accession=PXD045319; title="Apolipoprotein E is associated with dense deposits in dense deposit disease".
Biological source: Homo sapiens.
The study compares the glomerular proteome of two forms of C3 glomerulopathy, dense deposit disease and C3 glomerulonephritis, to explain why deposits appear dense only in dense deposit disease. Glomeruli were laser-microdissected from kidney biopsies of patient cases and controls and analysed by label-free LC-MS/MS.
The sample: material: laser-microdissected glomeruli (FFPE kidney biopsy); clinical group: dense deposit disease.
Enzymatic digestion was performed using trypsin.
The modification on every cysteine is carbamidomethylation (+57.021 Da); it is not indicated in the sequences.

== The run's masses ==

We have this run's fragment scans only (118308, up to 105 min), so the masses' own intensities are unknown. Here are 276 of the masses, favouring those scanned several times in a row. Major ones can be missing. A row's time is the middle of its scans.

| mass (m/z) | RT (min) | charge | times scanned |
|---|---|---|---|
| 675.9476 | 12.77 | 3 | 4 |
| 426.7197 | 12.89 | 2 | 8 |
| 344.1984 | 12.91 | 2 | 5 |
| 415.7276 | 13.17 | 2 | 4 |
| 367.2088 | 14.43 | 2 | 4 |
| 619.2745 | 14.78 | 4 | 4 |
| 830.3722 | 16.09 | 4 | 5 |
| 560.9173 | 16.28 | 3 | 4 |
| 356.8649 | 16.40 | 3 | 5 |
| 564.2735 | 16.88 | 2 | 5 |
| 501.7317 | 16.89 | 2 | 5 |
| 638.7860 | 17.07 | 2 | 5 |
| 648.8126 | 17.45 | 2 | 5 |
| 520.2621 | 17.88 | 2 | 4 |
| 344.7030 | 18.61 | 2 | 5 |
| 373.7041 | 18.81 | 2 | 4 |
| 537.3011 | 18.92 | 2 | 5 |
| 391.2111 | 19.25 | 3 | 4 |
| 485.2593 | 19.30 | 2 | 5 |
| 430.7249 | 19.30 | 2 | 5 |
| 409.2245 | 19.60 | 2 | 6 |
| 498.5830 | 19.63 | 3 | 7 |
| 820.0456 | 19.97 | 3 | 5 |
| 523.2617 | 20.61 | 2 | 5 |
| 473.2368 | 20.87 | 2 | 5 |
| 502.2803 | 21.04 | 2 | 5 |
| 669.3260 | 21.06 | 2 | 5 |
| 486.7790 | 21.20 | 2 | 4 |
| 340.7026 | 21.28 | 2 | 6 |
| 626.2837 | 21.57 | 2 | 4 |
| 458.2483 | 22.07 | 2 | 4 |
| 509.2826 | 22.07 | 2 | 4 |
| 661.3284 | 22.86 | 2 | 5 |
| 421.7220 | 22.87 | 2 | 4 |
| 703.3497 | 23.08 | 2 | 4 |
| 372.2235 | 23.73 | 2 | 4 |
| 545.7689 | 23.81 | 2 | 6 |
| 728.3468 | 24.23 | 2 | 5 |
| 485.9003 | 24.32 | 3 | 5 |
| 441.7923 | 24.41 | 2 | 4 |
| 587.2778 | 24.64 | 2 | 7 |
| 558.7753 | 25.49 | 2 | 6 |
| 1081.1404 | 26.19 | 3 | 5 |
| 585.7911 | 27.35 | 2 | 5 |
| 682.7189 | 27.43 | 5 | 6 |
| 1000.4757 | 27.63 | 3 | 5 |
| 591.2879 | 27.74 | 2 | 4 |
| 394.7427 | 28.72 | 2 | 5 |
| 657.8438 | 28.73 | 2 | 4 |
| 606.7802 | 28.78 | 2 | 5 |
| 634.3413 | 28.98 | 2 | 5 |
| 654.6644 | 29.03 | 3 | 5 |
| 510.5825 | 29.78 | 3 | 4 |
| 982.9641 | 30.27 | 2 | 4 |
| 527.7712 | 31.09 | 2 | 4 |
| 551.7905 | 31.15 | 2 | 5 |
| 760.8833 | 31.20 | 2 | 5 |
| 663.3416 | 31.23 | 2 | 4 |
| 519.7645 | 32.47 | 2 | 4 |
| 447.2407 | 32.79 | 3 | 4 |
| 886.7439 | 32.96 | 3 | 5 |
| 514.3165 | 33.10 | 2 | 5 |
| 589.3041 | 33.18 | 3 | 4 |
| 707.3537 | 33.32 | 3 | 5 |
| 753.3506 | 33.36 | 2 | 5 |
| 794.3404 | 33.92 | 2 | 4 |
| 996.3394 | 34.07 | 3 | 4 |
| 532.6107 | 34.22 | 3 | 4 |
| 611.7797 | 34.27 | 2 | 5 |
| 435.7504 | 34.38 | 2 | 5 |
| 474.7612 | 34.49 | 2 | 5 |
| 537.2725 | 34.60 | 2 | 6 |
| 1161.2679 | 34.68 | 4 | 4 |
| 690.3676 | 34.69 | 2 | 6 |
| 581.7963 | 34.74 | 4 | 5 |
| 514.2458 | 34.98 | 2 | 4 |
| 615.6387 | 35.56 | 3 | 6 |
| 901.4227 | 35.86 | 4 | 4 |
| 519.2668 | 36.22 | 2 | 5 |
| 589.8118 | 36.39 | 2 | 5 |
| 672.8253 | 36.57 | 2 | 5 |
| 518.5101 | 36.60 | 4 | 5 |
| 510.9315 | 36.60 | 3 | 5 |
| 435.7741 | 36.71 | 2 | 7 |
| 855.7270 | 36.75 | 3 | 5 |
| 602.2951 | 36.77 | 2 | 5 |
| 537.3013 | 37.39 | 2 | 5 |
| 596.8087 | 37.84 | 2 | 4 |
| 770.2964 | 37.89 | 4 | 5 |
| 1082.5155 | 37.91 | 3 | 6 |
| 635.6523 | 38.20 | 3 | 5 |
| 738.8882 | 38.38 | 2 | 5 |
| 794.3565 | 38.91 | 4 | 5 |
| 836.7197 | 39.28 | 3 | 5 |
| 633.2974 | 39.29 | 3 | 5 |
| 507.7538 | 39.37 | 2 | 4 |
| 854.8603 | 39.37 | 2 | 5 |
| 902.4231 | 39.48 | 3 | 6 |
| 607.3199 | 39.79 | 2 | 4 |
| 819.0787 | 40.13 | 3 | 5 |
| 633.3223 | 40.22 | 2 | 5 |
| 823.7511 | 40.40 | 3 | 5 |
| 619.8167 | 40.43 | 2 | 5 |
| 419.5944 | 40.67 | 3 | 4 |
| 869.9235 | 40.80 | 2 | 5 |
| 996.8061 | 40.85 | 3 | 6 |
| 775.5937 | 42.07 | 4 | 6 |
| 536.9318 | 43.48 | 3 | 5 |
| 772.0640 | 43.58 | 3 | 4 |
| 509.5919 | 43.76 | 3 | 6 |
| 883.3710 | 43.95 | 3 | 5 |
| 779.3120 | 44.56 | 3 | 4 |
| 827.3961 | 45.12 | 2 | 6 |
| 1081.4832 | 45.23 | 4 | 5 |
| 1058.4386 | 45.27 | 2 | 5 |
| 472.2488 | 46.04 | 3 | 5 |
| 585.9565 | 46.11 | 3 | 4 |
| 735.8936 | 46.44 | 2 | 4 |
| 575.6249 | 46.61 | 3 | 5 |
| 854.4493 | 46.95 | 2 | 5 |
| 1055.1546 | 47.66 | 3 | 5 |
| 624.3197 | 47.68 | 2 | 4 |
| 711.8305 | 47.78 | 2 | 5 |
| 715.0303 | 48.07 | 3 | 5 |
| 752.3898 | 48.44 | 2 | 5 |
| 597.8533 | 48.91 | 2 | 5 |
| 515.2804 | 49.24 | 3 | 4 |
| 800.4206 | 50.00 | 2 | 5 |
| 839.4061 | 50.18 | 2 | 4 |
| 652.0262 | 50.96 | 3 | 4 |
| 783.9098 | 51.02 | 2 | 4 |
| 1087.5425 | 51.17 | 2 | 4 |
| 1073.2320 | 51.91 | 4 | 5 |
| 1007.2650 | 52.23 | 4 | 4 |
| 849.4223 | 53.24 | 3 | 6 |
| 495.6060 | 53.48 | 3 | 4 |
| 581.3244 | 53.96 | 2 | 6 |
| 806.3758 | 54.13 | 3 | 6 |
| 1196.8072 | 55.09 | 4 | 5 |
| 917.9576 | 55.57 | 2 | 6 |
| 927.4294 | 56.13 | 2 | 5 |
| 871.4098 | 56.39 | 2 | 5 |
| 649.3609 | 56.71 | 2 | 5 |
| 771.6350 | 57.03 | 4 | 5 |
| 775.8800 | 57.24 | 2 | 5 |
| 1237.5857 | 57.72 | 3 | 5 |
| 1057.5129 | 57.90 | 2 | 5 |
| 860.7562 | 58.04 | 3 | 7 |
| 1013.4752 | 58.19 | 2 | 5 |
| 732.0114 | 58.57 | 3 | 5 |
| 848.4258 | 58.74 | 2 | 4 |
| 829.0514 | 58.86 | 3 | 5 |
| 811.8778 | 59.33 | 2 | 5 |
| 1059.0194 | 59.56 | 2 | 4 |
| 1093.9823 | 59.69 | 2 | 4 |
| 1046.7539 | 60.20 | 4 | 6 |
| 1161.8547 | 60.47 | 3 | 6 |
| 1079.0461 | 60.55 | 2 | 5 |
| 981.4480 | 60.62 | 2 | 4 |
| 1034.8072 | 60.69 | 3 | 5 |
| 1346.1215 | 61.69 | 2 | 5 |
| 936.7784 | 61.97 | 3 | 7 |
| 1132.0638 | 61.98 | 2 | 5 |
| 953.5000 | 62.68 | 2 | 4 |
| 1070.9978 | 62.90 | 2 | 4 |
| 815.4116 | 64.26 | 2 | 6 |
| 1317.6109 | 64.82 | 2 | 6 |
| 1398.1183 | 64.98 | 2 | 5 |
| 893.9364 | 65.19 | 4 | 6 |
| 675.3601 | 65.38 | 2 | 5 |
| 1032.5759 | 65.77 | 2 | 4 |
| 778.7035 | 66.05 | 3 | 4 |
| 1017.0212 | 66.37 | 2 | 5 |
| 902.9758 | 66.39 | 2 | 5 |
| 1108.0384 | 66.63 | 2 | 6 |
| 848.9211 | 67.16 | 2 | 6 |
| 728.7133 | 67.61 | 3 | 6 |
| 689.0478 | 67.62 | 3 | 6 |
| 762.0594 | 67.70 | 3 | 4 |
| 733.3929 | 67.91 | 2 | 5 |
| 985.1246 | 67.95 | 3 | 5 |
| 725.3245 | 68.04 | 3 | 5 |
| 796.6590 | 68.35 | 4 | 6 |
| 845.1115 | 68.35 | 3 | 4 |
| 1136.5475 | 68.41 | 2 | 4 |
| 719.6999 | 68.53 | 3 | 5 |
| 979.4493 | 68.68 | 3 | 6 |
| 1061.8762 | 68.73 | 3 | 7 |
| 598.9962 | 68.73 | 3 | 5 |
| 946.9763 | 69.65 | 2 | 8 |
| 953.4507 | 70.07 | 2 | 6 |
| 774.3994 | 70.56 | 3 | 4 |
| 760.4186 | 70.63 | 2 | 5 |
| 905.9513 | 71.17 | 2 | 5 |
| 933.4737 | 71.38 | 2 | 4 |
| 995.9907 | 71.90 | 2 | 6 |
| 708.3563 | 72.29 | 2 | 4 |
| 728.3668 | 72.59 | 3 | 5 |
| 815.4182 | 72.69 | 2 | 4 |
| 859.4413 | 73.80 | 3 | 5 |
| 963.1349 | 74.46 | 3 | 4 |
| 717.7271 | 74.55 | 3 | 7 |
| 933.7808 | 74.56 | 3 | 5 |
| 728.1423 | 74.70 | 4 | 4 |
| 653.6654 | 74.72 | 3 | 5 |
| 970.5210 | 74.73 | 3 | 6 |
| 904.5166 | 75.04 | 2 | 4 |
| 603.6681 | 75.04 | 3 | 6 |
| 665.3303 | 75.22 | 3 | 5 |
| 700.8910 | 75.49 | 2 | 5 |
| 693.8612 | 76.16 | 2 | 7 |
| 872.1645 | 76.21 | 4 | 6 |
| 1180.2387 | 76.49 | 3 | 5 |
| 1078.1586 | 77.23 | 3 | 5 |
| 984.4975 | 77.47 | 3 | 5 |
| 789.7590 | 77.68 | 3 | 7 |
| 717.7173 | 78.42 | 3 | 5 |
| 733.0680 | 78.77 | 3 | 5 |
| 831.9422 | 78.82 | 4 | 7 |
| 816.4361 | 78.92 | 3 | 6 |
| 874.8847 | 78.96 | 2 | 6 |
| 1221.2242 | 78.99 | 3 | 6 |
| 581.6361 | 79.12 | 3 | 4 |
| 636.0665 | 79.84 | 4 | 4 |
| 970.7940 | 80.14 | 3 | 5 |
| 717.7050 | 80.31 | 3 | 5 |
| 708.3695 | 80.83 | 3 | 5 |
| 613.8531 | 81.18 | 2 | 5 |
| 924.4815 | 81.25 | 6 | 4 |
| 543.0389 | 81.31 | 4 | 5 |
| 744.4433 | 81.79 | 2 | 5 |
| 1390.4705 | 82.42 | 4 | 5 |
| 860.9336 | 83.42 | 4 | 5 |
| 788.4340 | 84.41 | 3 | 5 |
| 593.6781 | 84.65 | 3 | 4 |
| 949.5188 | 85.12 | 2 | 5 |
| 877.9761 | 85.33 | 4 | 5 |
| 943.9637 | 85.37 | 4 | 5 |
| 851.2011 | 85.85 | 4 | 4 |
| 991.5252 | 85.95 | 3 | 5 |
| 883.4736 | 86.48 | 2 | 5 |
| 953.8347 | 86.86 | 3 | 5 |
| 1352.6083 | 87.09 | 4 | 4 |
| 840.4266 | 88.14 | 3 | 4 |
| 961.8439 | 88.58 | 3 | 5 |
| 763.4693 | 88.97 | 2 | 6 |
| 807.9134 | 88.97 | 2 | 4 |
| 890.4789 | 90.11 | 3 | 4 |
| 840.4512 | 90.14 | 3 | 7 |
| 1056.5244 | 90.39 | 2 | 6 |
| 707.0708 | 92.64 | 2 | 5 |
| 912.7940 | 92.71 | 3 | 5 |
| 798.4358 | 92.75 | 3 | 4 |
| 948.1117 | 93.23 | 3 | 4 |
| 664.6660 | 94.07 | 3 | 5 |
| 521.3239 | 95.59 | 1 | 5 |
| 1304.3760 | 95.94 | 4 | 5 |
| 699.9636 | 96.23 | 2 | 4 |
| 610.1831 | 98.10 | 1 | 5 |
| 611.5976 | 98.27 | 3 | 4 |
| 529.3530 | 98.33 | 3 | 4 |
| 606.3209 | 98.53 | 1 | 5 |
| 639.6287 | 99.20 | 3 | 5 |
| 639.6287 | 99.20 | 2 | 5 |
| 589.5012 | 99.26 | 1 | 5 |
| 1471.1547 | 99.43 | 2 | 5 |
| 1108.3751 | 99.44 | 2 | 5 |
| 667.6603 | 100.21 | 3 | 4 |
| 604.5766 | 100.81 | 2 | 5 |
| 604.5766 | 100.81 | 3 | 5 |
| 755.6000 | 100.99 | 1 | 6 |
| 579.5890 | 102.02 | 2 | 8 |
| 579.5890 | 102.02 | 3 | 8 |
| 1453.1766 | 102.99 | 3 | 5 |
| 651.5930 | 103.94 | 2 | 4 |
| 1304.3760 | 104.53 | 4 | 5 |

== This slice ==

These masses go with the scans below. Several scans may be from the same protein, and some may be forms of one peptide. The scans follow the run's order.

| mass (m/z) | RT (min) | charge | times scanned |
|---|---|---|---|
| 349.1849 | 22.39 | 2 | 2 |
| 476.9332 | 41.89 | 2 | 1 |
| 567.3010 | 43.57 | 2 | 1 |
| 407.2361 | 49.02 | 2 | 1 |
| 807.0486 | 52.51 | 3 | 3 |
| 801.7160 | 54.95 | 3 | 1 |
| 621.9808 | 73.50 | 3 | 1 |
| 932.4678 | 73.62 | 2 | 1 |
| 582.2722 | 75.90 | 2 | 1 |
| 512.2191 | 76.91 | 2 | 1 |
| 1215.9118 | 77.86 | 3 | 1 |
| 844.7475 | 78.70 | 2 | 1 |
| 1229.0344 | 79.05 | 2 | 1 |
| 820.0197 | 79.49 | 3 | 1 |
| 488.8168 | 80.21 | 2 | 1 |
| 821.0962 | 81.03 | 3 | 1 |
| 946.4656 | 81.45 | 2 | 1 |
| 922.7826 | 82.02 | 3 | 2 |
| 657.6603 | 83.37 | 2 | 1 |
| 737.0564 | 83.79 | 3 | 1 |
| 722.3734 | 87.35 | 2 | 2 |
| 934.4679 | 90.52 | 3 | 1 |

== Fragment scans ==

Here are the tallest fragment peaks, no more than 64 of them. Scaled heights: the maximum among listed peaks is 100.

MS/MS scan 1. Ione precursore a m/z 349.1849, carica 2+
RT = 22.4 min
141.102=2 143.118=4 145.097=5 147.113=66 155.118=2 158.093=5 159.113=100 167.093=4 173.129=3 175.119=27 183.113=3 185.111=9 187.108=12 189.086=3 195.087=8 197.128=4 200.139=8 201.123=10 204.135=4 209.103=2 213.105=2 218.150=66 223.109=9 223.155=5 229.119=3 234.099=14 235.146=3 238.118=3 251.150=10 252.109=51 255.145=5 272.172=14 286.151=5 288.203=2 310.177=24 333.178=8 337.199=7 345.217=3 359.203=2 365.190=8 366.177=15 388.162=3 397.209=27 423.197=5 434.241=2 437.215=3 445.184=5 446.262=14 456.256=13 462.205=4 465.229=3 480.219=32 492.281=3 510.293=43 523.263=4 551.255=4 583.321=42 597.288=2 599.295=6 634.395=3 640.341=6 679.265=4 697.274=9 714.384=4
Shortlist: {"GGHLDAK": "99%"}
Fragment ions:
147.113,y1
218.150,y2
333.178,y3
446.262,y4
583.321,y5
640.341,y6
252.109,b3
365.190,b4
480.219,b5
551.255,b6
200.139,y2-H2O
201.123,y2-NH3
234.099,b3-H2O
462.205,b5-H2O
337.199,a4
523.263,a6
167.093,int. GH-CO
195.087,int. GH
223.155,int. HL-CO
229.119,int. LD
251.150,int. HL
366.177,int. HLD
423.197,int. GHLD
437.215,int. HLDA

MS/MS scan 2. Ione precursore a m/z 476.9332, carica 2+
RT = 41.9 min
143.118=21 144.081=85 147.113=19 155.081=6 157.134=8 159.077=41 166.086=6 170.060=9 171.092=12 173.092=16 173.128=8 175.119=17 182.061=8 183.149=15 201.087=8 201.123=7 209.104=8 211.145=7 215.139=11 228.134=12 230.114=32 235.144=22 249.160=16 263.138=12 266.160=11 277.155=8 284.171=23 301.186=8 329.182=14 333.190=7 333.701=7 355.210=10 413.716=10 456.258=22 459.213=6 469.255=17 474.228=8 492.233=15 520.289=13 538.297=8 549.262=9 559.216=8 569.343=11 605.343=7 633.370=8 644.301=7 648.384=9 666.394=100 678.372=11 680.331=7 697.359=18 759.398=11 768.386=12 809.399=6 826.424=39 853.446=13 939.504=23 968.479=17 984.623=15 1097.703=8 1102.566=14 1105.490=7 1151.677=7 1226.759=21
Shortlist: no reliable match
Seems to contain ions of: TGAVYLCPLTAHK (3+), giving y1 147.113, b2 159.077, b3 230.114, y2 284.171, b4 329.182, y3 355.210, y4 456.258, y5 569.343, y6 666.394, y7 826.424, y8 939.504, y9 1102.566

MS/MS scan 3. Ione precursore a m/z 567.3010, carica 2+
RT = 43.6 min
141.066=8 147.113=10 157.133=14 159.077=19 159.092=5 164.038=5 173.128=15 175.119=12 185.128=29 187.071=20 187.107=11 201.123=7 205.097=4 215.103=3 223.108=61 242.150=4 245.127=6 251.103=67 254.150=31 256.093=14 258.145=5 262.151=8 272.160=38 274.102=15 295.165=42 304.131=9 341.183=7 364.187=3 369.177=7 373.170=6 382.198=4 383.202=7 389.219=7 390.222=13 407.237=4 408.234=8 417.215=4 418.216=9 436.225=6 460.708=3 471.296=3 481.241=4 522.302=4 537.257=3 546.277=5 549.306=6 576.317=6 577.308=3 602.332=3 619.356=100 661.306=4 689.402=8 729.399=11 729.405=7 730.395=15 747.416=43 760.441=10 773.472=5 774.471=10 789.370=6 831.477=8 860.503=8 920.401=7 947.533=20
Shortlist: {"GQ[Deamidated]SIQPFISR": "99%"}
Fragment ions:
175.119,y1
262.151,y2
522.302,y4
619.356,y5
747.416,y6
860.503,y7
947.533,y8
187.071,b2
274.102,b3
245.127,y2-NH3
602.332,y5-NH3
729.405,y6-H2O
730.395,y6-NH3
256.093,b3-H2O
369.177,b4-H2O
159.077,a2

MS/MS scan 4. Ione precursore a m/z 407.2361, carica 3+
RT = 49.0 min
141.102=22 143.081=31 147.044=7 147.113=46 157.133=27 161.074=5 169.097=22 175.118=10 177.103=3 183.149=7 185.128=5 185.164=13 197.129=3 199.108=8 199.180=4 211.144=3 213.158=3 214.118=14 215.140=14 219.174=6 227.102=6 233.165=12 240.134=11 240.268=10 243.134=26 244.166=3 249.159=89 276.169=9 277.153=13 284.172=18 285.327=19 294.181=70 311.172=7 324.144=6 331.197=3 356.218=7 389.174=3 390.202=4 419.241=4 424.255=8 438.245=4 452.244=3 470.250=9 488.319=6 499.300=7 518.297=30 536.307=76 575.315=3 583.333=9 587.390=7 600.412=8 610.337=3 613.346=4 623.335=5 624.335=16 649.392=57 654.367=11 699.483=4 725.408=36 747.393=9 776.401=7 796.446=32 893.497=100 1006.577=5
Shortlist: {"AAALPAAALWHK": "99%"}
Fragment ions:
147.113,y1
284.172,y2
470.250,y3
583.333,y4
654.367,y5
725.408,y6
796.446,y7
893.497,y8
1006.577,y9
143.081,b2
214.118,b3
424.255,b5
240.134,int. PAA
311.172,int. PAAA
610.337,int. PAAALW

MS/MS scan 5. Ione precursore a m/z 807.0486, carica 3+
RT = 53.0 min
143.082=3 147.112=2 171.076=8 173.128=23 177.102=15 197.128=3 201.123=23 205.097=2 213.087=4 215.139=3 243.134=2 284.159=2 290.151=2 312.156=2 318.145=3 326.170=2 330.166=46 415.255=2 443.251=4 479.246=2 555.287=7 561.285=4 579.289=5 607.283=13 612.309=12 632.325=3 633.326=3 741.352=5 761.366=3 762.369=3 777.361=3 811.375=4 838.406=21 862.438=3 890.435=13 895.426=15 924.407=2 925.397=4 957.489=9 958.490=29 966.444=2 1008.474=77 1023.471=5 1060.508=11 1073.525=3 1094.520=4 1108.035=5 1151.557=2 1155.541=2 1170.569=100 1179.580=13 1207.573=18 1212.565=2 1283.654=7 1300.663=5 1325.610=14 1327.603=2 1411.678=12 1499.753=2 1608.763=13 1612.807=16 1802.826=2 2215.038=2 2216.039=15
Shortlist: {"GFP[Oxidation]GLEGHP[Oxidation]GLP[Oxidation]GFP[Oxidation]GPEGP[Oxidation]P[Oxidation]GPR": "35%", "GFP[Oxidation]GLEGHP[Oxidation]GLP[Oxidation]GFP[Oxidation]GPEGPP[Oxidation]GP[Oxidation]R": "35%"}
The site of the modification is ambiguous.
Fragment ions for the first candidate:
555.287,y5
612.309,y6
741.352,y7
838.406,y8
895.426,y9
1008.474,y10
1155.541,y11
1212.565,y12
1325.610,y13
1608.763,y16
966.444,y19++
2215.038,y22
205.097,b2
318.145,b3
811.375,b8
1094.520,b11
1207.573,b12
177.102,a2
290.151,a3
1179.580,a12
284.159,int. P[Oxidation]GL
607.283,int. P[Oxidation]GLEGH

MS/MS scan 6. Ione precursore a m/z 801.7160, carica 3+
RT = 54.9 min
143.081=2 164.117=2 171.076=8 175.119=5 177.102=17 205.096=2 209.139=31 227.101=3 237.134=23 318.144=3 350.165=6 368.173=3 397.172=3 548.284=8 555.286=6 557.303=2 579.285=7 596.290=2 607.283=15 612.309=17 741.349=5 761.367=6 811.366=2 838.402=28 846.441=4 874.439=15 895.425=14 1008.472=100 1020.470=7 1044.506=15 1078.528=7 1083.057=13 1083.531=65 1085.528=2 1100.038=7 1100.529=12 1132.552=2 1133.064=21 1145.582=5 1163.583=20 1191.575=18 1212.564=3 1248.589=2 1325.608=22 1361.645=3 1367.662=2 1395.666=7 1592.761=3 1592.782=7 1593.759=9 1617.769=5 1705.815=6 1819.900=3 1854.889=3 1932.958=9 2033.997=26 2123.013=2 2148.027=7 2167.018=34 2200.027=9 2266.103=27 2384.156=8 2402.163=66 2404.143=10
Shortlist: {"GFP[Oxidation]GLEGHPGLP[Oxidation]GFP[Oxidation]GPEGPP[Oxidation]GP[Oxidation]R": "35%", "GFP[Oxidation]GLEGHPGLP[Oxidation]GFP[Oxidation]GPEGP[Oxidation]P[Oxidation]GPR": "35%"}
The site of the modification is ambiguous.
Fragment ions for the first candidate:
175.119,y1
555.286,y5
612.309,y6
741.349,y7
838.402,y8
895.425,y9
1008.472,y10
1212.564,y12
1325.608,y13
1592.761,y16
205.096,b2
318.144,b3
811.366,b8
1078.528,b11
1191.575,b12
596.290,b12++
1248.589,b13
1395.666,b14
177.102,a2
1163.583,a12
1367.662,a14
397.172,int. P[Oxidation]GPE
607.283,int. P[Oxidation]GLEGH

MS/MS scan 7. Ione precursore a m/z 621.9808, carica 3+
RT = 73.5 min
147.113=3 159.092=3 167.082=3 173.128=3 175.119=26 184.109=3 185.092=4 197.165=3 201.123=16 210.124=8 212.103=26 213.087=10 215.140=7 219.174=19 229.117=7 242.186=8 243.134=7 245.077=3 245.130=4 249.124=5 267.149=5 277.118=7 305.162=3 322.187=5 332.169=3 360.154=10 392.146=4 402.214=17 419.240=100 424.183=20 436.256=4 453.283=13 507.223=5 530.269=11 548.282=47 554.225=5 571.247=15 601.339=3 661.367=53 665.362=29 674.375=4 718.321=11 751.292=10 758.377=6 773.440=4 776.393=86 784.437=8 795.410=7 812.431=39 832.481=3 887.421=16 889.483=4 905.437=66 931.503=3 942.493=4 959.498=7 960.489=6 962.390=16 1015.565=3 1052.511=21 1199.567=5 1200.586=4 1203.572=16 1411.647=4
Shortlist: {"KIPNPDFFEDLEPFR": "99%"}
Fragment ions:
175.119,y1
322.187,y2
419.240,y3
210.124,y3++
548.282,y4
661.367,y5
776.393,y6
905.437,y7
1052.511,y8
1199.567,y9
1411.647,y11
242.186,b2
453.283,b4
665.362,b6
812.431,b7
959.498,b8
1203.572,b10
305.162,y2-NH3
402.214,y3-NH3
530.269,y4-H2O
758.377,y6-H2O
887.421,y7-H2O
436.256,b4-NH3
795.410,b7-NH3
784.437,a7
931.503,a8
184.109,int. PN-CO
185.092,int. PD-CO
201.123,int. DL-CO
212.103,int. PN
213.087,int. PD
215.140,int. LE-CO
229.117,int. DL
243.134,int. LE
245.077,int. ED
245.130,int. PF
249.124,int. FE-CO
277.118,int. FE
360.154,int. PDF
392.146,int. FED
424.183,int. PNPD
507.223,int. PDFF
571.247,int. PNPDF
718.321,int. PNPDFF
751.292,int. PDFFED

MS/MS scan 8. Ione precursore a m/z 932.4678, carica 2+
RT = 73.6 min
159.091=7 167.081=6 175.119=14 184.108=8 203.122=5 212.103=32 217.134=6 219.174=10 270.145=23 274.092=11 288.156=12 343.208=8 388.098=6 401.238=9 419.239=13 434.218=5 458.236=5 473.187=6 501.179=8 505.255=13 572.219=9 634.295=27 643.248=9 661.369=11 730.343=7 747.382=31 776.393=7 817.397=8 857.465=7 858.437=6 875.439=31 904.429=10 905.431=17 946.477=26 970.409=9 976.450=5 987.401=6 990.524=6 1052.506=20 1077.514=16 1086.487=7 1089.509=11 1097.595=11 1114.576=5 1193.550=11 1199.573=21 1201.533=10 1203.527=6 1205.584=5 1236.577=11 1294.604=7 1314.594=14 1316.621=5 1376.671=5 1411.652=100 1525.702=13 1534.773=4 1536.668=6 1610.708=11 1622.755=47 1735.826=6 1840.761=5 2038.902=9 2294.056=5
Same neutral mass as scan 7, at another charge and at about the same time. Recurring here: that scan's y1, y3, y5, y6, y7, y8, y9 and y11.
Shortlist: {"KIPNPDFFEDLEPFR": "99%"}
Fragment ions:
175.119,y1
419.239,y3
661.369,y5
776.393,y6
905.431,y7
1052.506,y8
1199.573,y9
1314.594,y10
1411.652,y11
1525.702,y12
1622.755,y13
1735.826,y14
Probably co-isolated: SSILLDVKPWDDETDMAQLEACVR (3+), giving b3 288.156, b4 401.238, y3 434.218, y4 505.255, y5 634.295, y6 747.382, y7 875.439, y8 946.477, y9 1077.514

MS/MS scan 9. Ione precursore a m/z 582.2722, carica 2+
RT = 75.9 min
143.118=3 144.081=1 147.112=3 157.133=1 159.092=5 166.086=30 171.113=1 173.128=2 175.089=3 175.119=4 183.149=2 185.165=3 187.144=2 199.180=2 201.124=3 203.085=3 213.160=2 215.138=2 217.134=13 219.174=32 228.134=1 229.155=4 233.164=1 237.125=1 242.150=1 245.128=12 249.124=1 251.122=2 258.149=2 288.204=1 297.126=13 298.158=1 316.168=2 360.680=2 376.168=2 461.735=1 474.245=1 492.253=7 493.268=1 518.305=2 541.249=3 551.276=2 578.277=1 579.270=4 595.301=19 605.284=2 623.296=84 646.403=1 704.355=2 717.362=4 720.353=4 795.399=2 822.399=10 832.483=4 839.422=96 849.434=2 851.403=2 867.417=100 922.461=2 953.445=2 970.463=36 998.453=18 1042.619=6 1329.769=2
Shortlist: {"RFSTMPFMF": "98%"}
Fragment ions:
166.086,y1
297.126,y2
541.249,y4
492.253,b4
623.296,b5
720.353,b6
360.680,b6++
867.417,b7
998.453,b8
474.245,b4-H2O
605.284,b5-H2O
595.301,a5
839.422,a7
970.463,a8
217.134,int. PF-CO
245.128,int. PF
376.168,int. MPF

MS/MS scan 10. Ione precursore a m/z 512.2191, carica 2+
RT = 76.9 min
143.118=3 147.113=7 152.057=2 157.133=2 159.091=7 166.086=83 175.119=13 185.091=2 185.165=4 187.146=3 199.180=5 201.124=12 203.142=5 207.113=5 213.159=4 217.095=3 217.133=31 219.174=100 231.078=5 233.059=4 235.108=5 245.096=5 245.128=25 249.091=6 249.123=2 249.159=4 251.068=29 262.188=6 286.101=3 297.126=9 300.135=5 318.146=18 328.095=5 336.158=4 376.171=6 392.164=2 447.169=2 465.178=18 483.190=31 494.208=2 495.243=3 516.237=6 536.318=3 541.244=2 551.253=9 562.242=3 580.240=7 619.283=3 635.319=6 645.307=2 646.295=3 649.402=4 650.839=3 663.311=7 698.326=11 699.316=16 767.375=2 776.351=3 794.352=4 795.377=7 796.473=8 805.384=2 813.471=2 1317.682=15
Against scan 9, the neutral mass is about 140.11 Da lighter. Recurring here: that scan's y1, y2 and y4. Moved by the same mass: that scan's b5 to 483.190 (b4 here), b6 to 580.240 (b5 here).
Shortlist: {"FSTM[Oxidation]PFMF": "99%"}
Fragment ions:
166.086,y1
297.126,y2
541.244,y4
235.108,b2
336.158,b3
483.190,b4
580.240,b5
217.095,b2-H2O
318.146,b3-H2O
465.178,b4-H2O
562.242,b5-H2O
663.311,b6-CH4SO
794.352,b7-CH4SO
207.113,a2
376.171,int. PFM
392.164,int. M[Oxidation]PF

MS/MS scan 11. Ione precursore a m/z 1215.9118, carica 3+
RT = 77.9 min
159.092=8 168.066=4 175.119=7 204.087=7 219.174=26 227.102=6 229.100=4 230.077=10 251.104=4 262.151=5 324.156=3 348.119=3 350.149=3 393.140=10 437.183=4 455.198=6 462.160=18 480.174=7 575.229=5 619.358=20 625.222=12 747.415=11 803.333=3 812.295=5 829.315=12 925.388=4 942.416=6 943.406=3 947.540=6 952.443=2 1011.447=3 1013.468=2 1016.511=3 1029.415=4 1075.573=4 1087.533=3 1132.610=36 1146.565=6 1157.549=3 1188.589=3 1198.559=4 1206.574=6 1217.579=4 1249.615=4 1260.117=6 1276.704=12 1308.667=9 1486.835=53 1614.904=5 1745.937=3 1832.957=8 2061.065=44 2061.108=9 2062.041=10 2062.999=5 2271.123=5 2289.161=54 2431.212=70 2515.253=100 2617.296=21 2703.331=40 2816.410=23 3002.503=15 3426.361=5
Shortlist: {"NDYSYWLSTPEPMPMSMQP[Oxidation]LKGQSIQPFISR selected as M+1": "99%"}
Fragment ions:
175.119,y1
262.151,y2
619.358,y5
747.415,y6
947.540,y8
1132.610,y10
1486.835,y13
1614.904,y14
1745.937,y15
1832.957,y16
2061.065,y18
2289.161,y20
2515.253,y22
1308.667,y23++
2703.331,y24
2816.410,y25
3002.503,y26
230.077,b2
393.140,b3
480.174,b4
829.315,b6
2271.123,y20-H2O
1249.615,y22-NH3++
462.160,b4-H2O
625.222,b5-H2O
812.295,b6-NH3
227.102,int. PE
229.100,int. PM
251.104,int. YS
324.156,int. PEP
350.149,int. YW
437.183,int. SYW
455.198,int. PEPM
575.229,int. PMSMQ
159.092,imm(W)

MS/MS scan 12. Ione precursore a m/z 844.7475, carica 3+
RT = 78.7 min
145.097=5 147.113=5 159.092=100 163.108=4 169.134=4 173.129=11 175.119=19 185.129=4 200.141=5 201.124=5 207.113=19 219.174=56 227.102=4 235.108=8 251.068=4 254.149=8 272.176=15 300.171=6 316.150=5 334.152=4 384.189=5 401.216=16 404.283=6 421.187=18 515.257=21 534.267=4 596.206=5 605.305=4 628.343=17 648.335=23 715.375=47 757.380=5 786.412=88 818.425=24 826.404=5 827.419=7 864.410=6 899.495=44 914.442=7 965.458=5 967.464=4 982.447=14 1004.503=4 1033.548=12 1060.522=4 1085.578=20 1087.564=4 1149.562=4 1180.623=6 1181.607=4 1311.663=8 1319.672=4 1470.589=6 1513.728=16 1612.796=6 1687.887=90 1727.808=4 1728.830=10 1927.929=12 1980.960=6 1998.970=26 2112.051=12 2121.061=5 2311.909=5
Shortlist: {"SFWLATVDVSDMFSKP[Oxidation]QSETLK": "90%"}
Fragment ions:
147.113,y1
818.425,y7
1033.548,y9
1180.623,y10
1311.663,y11
1513.728,y13
1612.796,y14
1727.808,y15
864.410,y15++
1927.929,y17
1998.970,y18
2112.051,y19
1149.562,y20++
235.108,b2
421.187,b3
534.267,b4
605.305,b5
914.442,b16++
1980.960,y18-H2O
207.113,a2
316.150,int. TVD
159.092,imm(W)

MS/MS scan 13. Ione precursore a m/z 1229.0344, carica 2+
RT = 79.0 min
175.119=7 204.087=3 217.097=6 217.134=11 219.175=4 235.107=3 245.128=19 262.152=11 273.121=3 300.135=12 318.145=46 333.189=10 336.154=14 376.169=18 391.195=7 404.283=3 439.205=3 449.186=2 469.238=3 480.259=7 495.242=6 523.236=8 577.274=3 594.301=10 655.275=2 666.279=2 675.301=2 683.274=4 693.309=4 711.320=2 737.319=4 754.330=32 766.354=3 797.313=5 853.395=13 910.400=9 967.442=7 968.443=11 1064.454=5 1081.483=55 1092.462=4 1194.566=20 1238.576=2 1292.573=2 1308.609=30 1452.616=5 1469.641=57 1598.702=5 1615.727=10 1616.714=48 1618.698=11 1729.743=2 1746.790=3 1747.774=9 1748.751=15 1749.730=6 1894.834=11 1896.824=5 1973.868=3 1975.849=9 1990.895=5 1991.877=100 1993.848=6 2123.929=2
Shortlist: {"FSTMPFMFCNINNVCNFASR": "99%"}
Fragment ions:
175.119,y1
262.152,y2
333.189,y3
480.259,y4
594.301,y5
754.330,y6
853.395,y7
967.442,y8
1081.483,y9
1194.566,y10
1308.609,y11
1615.727,y13
1990.895,y16
235.107,b2
336.154,b3
711.320,b6
245.128,y2-NH3
577.274,y5-NH3
1064.454,y9-NH3
1598.702,y13-NH3
1729.743,y14-NH3
1973.868,y16-NH3
217.097,b2-H2O
318.145,b3-H2O
449.186,b4-H2O
693.309,b6-H2O
376.169,int. MPF
523.236,int. PFMF
797.313,int. PFMFCN

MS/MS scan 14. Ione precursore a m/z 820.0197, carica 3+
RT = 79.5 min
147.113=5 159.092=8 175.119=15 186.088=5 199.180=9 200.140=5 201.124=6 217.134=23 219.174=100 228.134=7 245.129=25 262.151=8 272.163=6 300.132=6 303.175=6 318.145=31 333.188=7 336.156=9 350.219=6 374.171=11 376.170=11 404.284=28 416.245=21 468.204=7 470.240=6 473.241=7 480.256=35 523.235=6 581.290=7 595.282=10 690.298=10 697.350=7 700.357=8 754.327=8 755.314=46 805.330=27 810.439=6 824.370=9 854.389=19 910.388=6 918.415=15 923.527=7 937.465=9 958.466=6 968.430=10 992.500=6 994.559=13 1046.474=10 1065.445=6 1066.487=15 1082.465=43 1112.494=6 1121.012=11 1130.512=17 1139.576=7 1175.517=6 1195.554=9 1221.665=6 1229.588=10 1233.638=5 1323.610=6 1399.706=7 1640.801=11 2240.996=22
Against scan 13, the neutral mass is about 0.98 Da heavier. Shared peaks include scan 13's b3, y1, y2, y3 and y4. Moved by the same mass: that scan's y5 to 595.282, y6 to 755.314, y7 to 854.389, y8 to 968.430, y9 to 1082.465.
Shortlist: {"FSTMPFMFCNINNVCN[Deamidated]FASR": "99%"}
Fragment ions:
175.119,y1
262.151,y2
333.188,y3
480.256,y4
595.282,y5
755.314,y6
854.389,y7
968.430,y8
1082.465,y9
1195.554,y10
336.156,b3
245.129,y2-NH3
1065.445,y9-NH3
318.145,b3-H2O
376.170,int. MPF
523.235,int. PFMF

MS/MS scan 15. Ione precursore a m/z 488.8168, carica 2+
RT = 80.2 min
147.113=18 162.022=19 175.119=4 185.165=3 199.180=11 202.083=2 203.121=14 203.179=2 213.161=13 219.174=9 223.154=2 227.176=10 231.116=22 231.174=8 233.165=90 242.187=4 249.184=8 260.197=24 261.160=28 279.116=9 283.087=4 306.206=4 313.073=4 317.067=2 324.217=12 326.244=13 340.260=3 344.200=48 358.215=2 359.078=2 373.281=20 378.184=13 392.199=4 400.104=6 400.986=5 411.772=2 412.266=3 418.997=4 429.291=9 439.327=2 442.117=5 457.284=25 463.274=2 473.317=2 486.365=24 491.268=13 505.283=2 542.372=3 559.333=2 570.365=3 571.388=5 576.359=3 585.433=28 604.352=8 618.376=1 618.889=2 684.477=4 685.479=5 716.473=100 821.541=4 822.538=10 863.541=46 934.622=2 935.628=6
Shortlist: {"LFMVLLLK": "99%"}
Fragment ions:
147.113,y1
260.197,y2
373.281,y3
486.365,y4
585.433,y5
716.473,y6
863.541,y7
261.160,b2
392.199,b3
491.268,b4
604.352,b5
242.187,y2-H2O
233.165,a2
463.274,a4
576.359,a5
185.165,int. VL-CO
199.180,int. LL-CO
203.121,int. MV-CO
213.161,int. VL
227.176,int. LL
231.116,int. MV
279.116,int. FM
326.244,int. VLL
340.260,int. LLL
344.200,int. MVL
378.184,int. FMV
439.327,int. VLLL
457.284,int. MVLL

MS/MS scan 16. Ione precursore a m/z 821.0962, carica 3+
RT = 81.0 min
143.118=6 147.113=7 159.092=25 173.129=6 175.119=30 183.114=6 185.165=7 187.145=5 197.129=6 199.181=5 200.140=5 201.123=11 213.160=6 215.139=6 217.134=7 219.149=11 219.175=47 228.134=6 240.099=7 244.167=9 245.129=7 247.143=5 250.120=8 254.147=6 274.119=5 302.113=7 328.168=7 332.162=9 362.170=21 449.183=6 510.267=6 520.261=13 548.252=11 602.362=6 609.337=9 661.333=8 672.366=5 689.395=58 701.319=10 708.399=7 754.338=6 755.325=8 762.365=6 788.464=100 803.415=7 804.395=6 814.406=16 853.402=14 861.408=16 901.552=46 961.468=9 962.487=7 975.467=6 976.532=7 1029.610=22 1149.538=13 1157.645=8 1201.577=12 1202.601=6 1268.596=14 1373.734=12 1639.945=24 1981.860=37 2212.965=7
Shortlist: {"VFDWIEANLSEQQIVSNTLVR": "99%"}
Fragment ions:
175.119,y1
602.362,y5
689.395,y6
788.464,y7
901.552,y8
1029.610,y9
1157.645,y10
1373.734,y12
247.143,b2
362.170,b3
548.252,b4
661.333,b5
861.408,b7
975.467,b8
672.366,y6-NH3
219.149,a2
173.129,int. LS-CO
183.114,int. LS-H2O
185.165,int. IV-CO
187.145,int. TL-CO
197.129,int. TL-H2O
200.140,int. NL-CO
201.123,int. LS
213.160,int. IV
215.139,int. TL
228.134,int. NL
274.119,int. DW-CO
302.113,int. DW
449.183,int. FDW
159.092,imm(W)

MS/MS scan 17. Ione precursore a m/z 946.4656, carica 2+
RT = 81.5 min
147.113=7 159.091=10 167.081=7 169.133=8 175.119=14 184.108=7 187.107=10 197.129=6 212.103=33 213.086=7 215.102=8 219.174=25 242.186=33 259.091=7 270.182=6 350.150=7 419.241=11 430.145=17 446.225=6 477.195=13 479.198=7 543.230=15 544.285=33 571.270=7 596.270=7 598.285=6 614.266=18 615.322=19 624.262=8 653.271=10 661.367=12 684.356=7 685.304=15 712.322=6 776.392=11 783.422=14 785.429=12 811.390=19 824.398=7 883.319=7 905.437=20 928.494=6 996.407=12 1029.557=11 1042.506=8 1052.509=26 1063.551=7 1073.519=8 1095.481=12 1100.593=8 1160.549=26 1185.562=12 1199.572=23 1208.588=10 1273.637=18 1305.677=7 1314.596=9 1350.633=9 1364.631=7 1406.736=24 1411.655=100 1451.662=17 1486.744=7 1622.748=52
Compared with scan 8, this peptide measures about 28.00 Da heavier. Recurring here: scan 8's y5, y6, y7, y8, y9, y10, y11 and y13.
Shortlist: {"K[Formyl]IPNPDFFEDLEPFR": "85%"}
Fragment ions:
175.119,y1
419.241,y3
661.367,y5
776.392,y6
905.437,y7
1052.509,y8
1199.572,y9
1314.596,y10
1411.655,y11
1622.748,y13
270.182,b2
242.186,a2

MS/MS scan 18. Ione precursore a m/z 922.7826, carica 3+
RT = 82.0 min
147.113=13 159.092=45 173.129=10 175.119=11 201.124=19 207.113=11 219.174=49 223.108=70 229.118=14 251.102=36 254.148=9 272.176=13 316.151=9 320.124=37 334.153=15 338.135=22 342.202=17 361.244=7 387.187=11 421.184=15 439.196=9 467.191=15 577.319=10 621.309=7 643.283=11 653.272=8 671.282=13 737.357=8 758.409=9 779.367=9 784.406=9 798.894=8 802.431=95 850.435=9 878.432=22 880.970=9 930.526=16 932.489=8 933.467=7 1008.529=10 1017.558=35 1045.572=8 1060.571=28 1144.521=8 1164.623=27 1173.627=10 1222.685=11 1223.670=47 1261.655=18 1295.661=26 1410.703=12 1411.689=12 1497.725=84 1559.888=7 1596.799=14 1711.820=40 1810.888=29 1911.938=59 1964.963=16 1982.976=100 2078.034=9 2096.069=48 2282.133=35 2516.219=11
Shortlist: {"SYSFWLATVDVSDMFSKPQSETLK": "99%"}
Fragment ions:
147.113,y1
361.244,y3
577.319,y5
802.431,y7
930.526,y8
1017.558,y9
1164.623,y10
1295.661,y11
1410.703,y12
1497.725,y13
1596.799,y14
798.894,y14++
1711.820,y15
1810.888,y16
1911.938,y17
1982.976,y18
2096.069,y19
2282.133,y20
2516.219,y22
251.102,b2
338.135,b3
671.282,b5
1964.963,y18-H2O
2078.034,y19-H2O
320.124,b3-H2O
467.191,b4-H2O
653.272,b5-H2O
223.108,a2
173.129,int. TV-CO
201.124,int. TV
316.151,int. TVD
334.153,int. FW
387.187,int. ATVD
421.184,int. SFW
159.092,imm(W)

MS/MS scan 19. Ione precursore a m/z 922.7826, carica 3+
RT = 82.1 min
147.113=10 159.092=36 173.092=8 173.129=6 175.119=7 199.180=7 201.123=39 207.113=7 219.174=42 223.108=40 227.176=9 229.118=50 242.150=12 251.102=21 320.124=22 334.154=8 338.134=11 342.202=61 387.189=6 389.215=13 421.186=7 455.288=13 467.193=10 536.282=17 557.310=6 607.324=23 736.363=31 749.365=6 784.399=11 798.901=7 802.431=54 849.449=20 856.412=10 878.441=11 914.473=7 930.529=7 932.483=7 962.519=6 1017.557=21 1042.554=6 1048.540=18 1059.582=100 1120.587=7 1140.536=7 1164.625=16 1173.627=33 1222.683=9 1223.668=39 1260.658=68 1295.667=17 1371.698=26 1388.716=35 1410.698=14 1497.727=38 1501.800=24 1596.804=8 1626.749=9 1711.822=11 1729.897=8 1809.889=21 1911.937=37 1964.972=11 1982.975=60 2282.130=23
The same precursor as scan 18 and at about the same time. Recurring here: scan 18's y12, y13, y14, y14++, y15, y17, y18 and y20.
Shortlist: {"SYSFWLATVDVSDMFSKPQSETLK": "99%"}
Fragment ions:
147.113,y1
802.431,y7
930.529,y8
1017.557,y9
1164.625,y10
1295.667,y11
1410.698,y12
1497.727,y13
749.365,y13++
1596.804,y14
798.901,y14++
1711.822,y15
856.412,y15++
1911.937,y17
1982.975,y18
1048.540,y19++
2282.130,y20
251.102,b2
338.134,b3
1964.972,y18-H2O
320.124,b3-H2O
467.193,b4-H2O
223.108,a2
387.189,int. ATVD
421.186,int. SFW
159.092,imm(W)

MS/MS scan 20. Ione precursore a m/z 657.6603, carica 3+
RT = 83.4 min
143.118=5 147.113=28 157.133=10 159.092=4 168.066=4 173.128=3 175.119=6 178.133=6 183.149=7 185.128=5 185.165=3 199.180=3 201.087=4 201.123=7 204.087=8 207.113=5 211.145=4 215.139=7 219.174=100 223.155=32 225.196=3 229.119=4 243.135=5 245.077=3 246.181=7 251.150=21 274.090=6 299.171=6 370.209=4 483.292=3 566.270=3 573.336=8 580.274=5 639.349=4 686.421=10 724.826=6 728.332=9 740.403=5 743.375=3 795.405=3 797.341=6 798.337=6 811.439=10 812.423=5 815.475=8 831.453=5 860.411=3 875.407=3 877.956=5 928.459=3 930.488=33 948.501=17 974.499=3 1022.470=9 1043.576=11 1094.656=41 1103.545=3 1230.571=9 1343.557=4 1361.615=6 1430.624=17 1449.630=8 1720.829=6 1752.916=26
Shortlist: {"HISFQDFFHAMSYLVK selected as M+1": "99%"}
Fragment ions:
147.113,y1
246.181,y2
740.403,y6
811.439,y7
948.501,y8
743.375,y12++
860.411,y14++
251.150,b2
728.332,b6
875.407,b7
1022.470,b8
580.274,b9++
1230.571,b10
1361.615,b11
724.826,b12++
930.488,y8-H2O
1430.624,b12-H2O
797.341,b13-H2O++
223.155,a2

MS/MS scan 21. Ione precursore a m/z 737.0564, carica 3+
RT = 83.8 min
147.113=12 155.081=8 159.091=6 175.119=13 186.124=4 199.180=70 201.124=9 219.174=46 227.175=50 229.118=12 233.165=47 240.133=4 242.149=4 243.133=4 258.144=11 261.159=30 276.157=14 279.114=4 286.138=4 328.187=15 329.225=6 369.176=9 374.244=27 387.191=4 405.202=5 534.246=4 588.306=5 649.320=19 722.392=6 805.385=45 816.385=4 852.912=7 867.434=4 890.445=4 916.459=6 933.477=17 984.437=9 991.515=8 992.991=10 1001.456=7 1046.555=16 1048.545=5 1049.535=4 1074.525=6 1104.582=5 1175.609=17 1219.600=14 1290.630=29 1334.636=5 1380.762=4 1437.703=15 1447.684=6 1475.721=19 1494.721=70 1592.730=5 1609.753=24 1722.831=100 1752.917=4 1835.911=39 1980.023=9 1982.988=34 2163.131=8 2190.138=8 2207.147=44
Shortlist: {"LLFILDGFDELQRPFEEK": "99%"}
Fragment ions:
147.113,y1
276.157,y2
405.202,y3
649.320,y5
933.477,y7
1046.555,y8
1175.609,y9
588.306,y9++
1290.630,y10
1437.703,y11
1494.721,y12
1609.753,y13
805.385,y13++
1722.831,y14
1835.911,y15
1982.988,y16
1048.545,y17++
227.175,b2
374.244,b3
258.144,y2-H2O
387.191,y3-H2O
916.459,y7-NH3
1592.730,y13-NH3
852.912,y14-H2O++
199.180,a2
201.124,int. LD-CO
229.118,int. LD
233.165,int. LF-CO
242.149,int. LQ
243.133,int. EL
261.159,int. LF
286.138,int. LDG

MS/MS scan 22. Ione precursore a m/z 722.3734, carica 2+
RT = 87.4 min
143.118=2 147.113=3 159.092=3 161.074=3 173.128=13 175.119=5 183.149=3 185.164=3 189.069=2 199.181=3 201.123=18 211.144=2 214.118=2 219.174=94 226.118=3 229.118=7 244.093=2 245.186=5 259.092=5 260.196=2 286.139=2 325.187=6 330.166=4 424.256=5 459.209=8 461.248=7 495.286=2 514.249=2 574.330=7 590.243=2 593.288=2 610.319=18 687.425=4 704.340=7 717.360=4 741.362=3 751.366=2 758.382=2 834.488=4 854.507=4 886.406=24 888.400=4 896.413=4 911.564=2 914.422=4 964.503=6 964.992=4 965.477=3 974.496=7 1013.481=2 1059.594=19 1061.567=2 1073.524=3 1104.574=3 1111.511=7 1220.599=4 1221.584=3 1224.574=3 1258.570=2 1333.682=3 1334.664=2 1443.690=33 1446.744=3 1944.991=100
Shortlist: {"SIEEMPLNVADLI": "90%"}
Fragment ions:
245.186,y2
854.507,y8
201.123,b2
330.166,b3
459.209,b4
590.243,b5
914.422,b8
1013.481,b9
896.413,b8-H2O
173.128,a2

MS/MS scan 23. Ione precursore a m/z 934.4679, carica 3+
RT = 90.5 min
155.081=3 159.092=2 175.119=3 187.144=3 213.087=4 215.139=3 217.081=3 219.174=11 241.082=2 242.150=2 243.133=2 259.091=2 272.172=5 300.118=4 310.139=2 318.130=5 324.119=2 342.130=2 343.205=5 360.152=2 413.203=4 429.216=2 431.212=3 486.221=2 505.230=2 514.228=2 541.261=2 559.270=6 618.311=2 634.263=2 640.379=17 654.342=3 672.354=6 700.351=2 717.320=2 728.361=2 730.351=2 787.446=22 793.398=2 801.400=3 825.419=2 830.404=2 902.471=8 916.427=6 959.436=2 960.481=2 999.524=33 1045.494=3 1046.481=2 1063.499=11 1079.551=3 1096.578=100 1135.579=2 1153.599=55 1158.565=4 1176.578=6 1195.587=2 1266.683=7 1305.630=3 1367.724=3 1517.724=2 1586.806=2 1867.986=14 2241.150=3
Shortlist: {"TDTLQIEDFLEETLGPPDFPSLAPR": "99%"}
Fragment ions:
175.119,y1
272.172,y2
343.205,y3
640.379,y6
787.446,y7
902.471,y8
999.524,y9
1096.578,y10
1153.599,y11
1266.683,y12
1367.724,y13
217.081,b2
318.130,b3
431.212,b4
559.270,b5
672.354,b6
801.400,b7
916.427,b8
1063.499,b9
1176.578,b10
1305.630,b11
1079.551,y10-NH3
1135.579,y11-H2O
300.118,b3-H2O
413.203,b4-H2O
541.261,b5-H2O
654.342,b6-H2O
1045.494,b9-H2O
1046.481,b9-NH3
1158.565,b10-H2O
155.081,int. GP
187.144,int. TL-CO
213.087,int. PD
215.139,int. TL
241.082,int. EE-H2O
242.150,int. LQ
243.133,int. IE
259.091,int. EE
310.139,int. PPD
486.221,int. QIED
505.230,int. IEDF

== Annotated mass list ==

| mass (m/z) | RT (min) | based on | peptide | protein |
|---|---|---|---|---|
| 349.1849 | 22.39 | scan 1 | GGHLDAK | HP (or a close relative) |
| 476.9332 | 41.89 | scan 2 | unknown | - |
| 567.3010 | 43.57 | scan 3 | GQ[Deamidated]SIQPFISR | COL4A5 |
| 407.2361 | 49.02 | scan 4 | AAALPAAALWHK | TAP1 |
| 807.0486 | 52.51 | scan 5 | GFP[Oxidation]GLEGHP[Oxidation]GLP[Oxidation]GFP[Oxidation]GPEGP[Oxidation]P[Oxidation]GPR (only a guess) | COL4A5, if the peptide is right |
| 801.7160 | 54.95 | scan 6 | GFP[Oxidation]GLEGHPGLP[Oxidation]GFP[Oxidation]GPEGPP[Oxidation]GP[Oxidation]R (only a guess) | COL4A5, if the peptide is right |
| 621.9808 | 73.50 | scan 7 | KIPNPDFFEDLEPFR | CANX |
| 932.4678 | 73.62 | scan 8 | KIPNPDFFEDLEPFR | CANX |
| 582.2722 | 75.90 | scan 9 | RFSTMPFMF | COL4A5 |
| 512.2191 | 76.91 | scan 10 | FSTM[Oxidation]PFMF | COL4A5 |
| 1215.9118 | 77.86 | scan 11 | NDYSYWLSTPEPMPMSMQP[Oxidation]LKGQSIQPFISR selected as M+1 | COL4A5 |
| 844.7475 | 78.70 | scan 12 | SFWLATVDVSDMFSKP[Oxidation]QSETLK | COL4A5 |
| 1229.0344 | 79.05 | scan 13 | FSTMPFMFCNINNVCNFASR | COL4A5 |
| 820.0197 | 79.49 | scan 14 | FSTMPFMFCNINNVCN[Deamidated]FASR | COL4A5 |
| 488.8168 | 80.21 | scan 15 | LFMVLLLK | CLIC3 |
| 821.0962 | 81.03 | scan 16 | VFDWIEANLSEQQIVSNTLVR | EIF4G1 |
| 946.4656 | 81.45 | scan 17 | K[Formyl]IPNPDFFEDLEPFR | CANX |
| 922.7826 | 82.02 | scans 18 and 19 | SYSFWLATVDVSDMFSKPQSETLK | COL4A5 |
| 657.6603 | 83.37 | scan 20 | HISFQDFFHAMSYLVK selected as M+1 | NLRP10 |
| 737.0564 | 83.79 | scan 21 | LLFILDGFDELQRPFEEK | NLRP10 |
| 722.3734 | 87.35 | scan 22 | SIEEMPLNVADLI | EIF4A1 |
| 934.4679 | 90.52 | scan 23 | TDTLQIEDFLEETLGPPDFPSLAPR | CLIC3 |

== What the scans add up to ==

- Scans 3, 9, 10, 11, 12, 13, 14, 18 and 19: 7 peptides of Collagen alpha-5(IV) chain (COL4A5, P29400). These scans cover residues 1512-1563 and 1644-1667 of its 1685 residues. Scans 5 and 6 may belong here too.
- Scans 15 and 23: 2 peptides of Chloride intracellular channel protein 3 (CLIC3, O95833). These scans cover residues 28-35 and 73-97 of its 236 residues.
- Scans 20 and 21: 2 peptides of NACHT, LRR and PYD domains-containing protein 10 (NLRP10, Q86W26). These scans cover residues 244-261 and 466-481 of its 655 residues.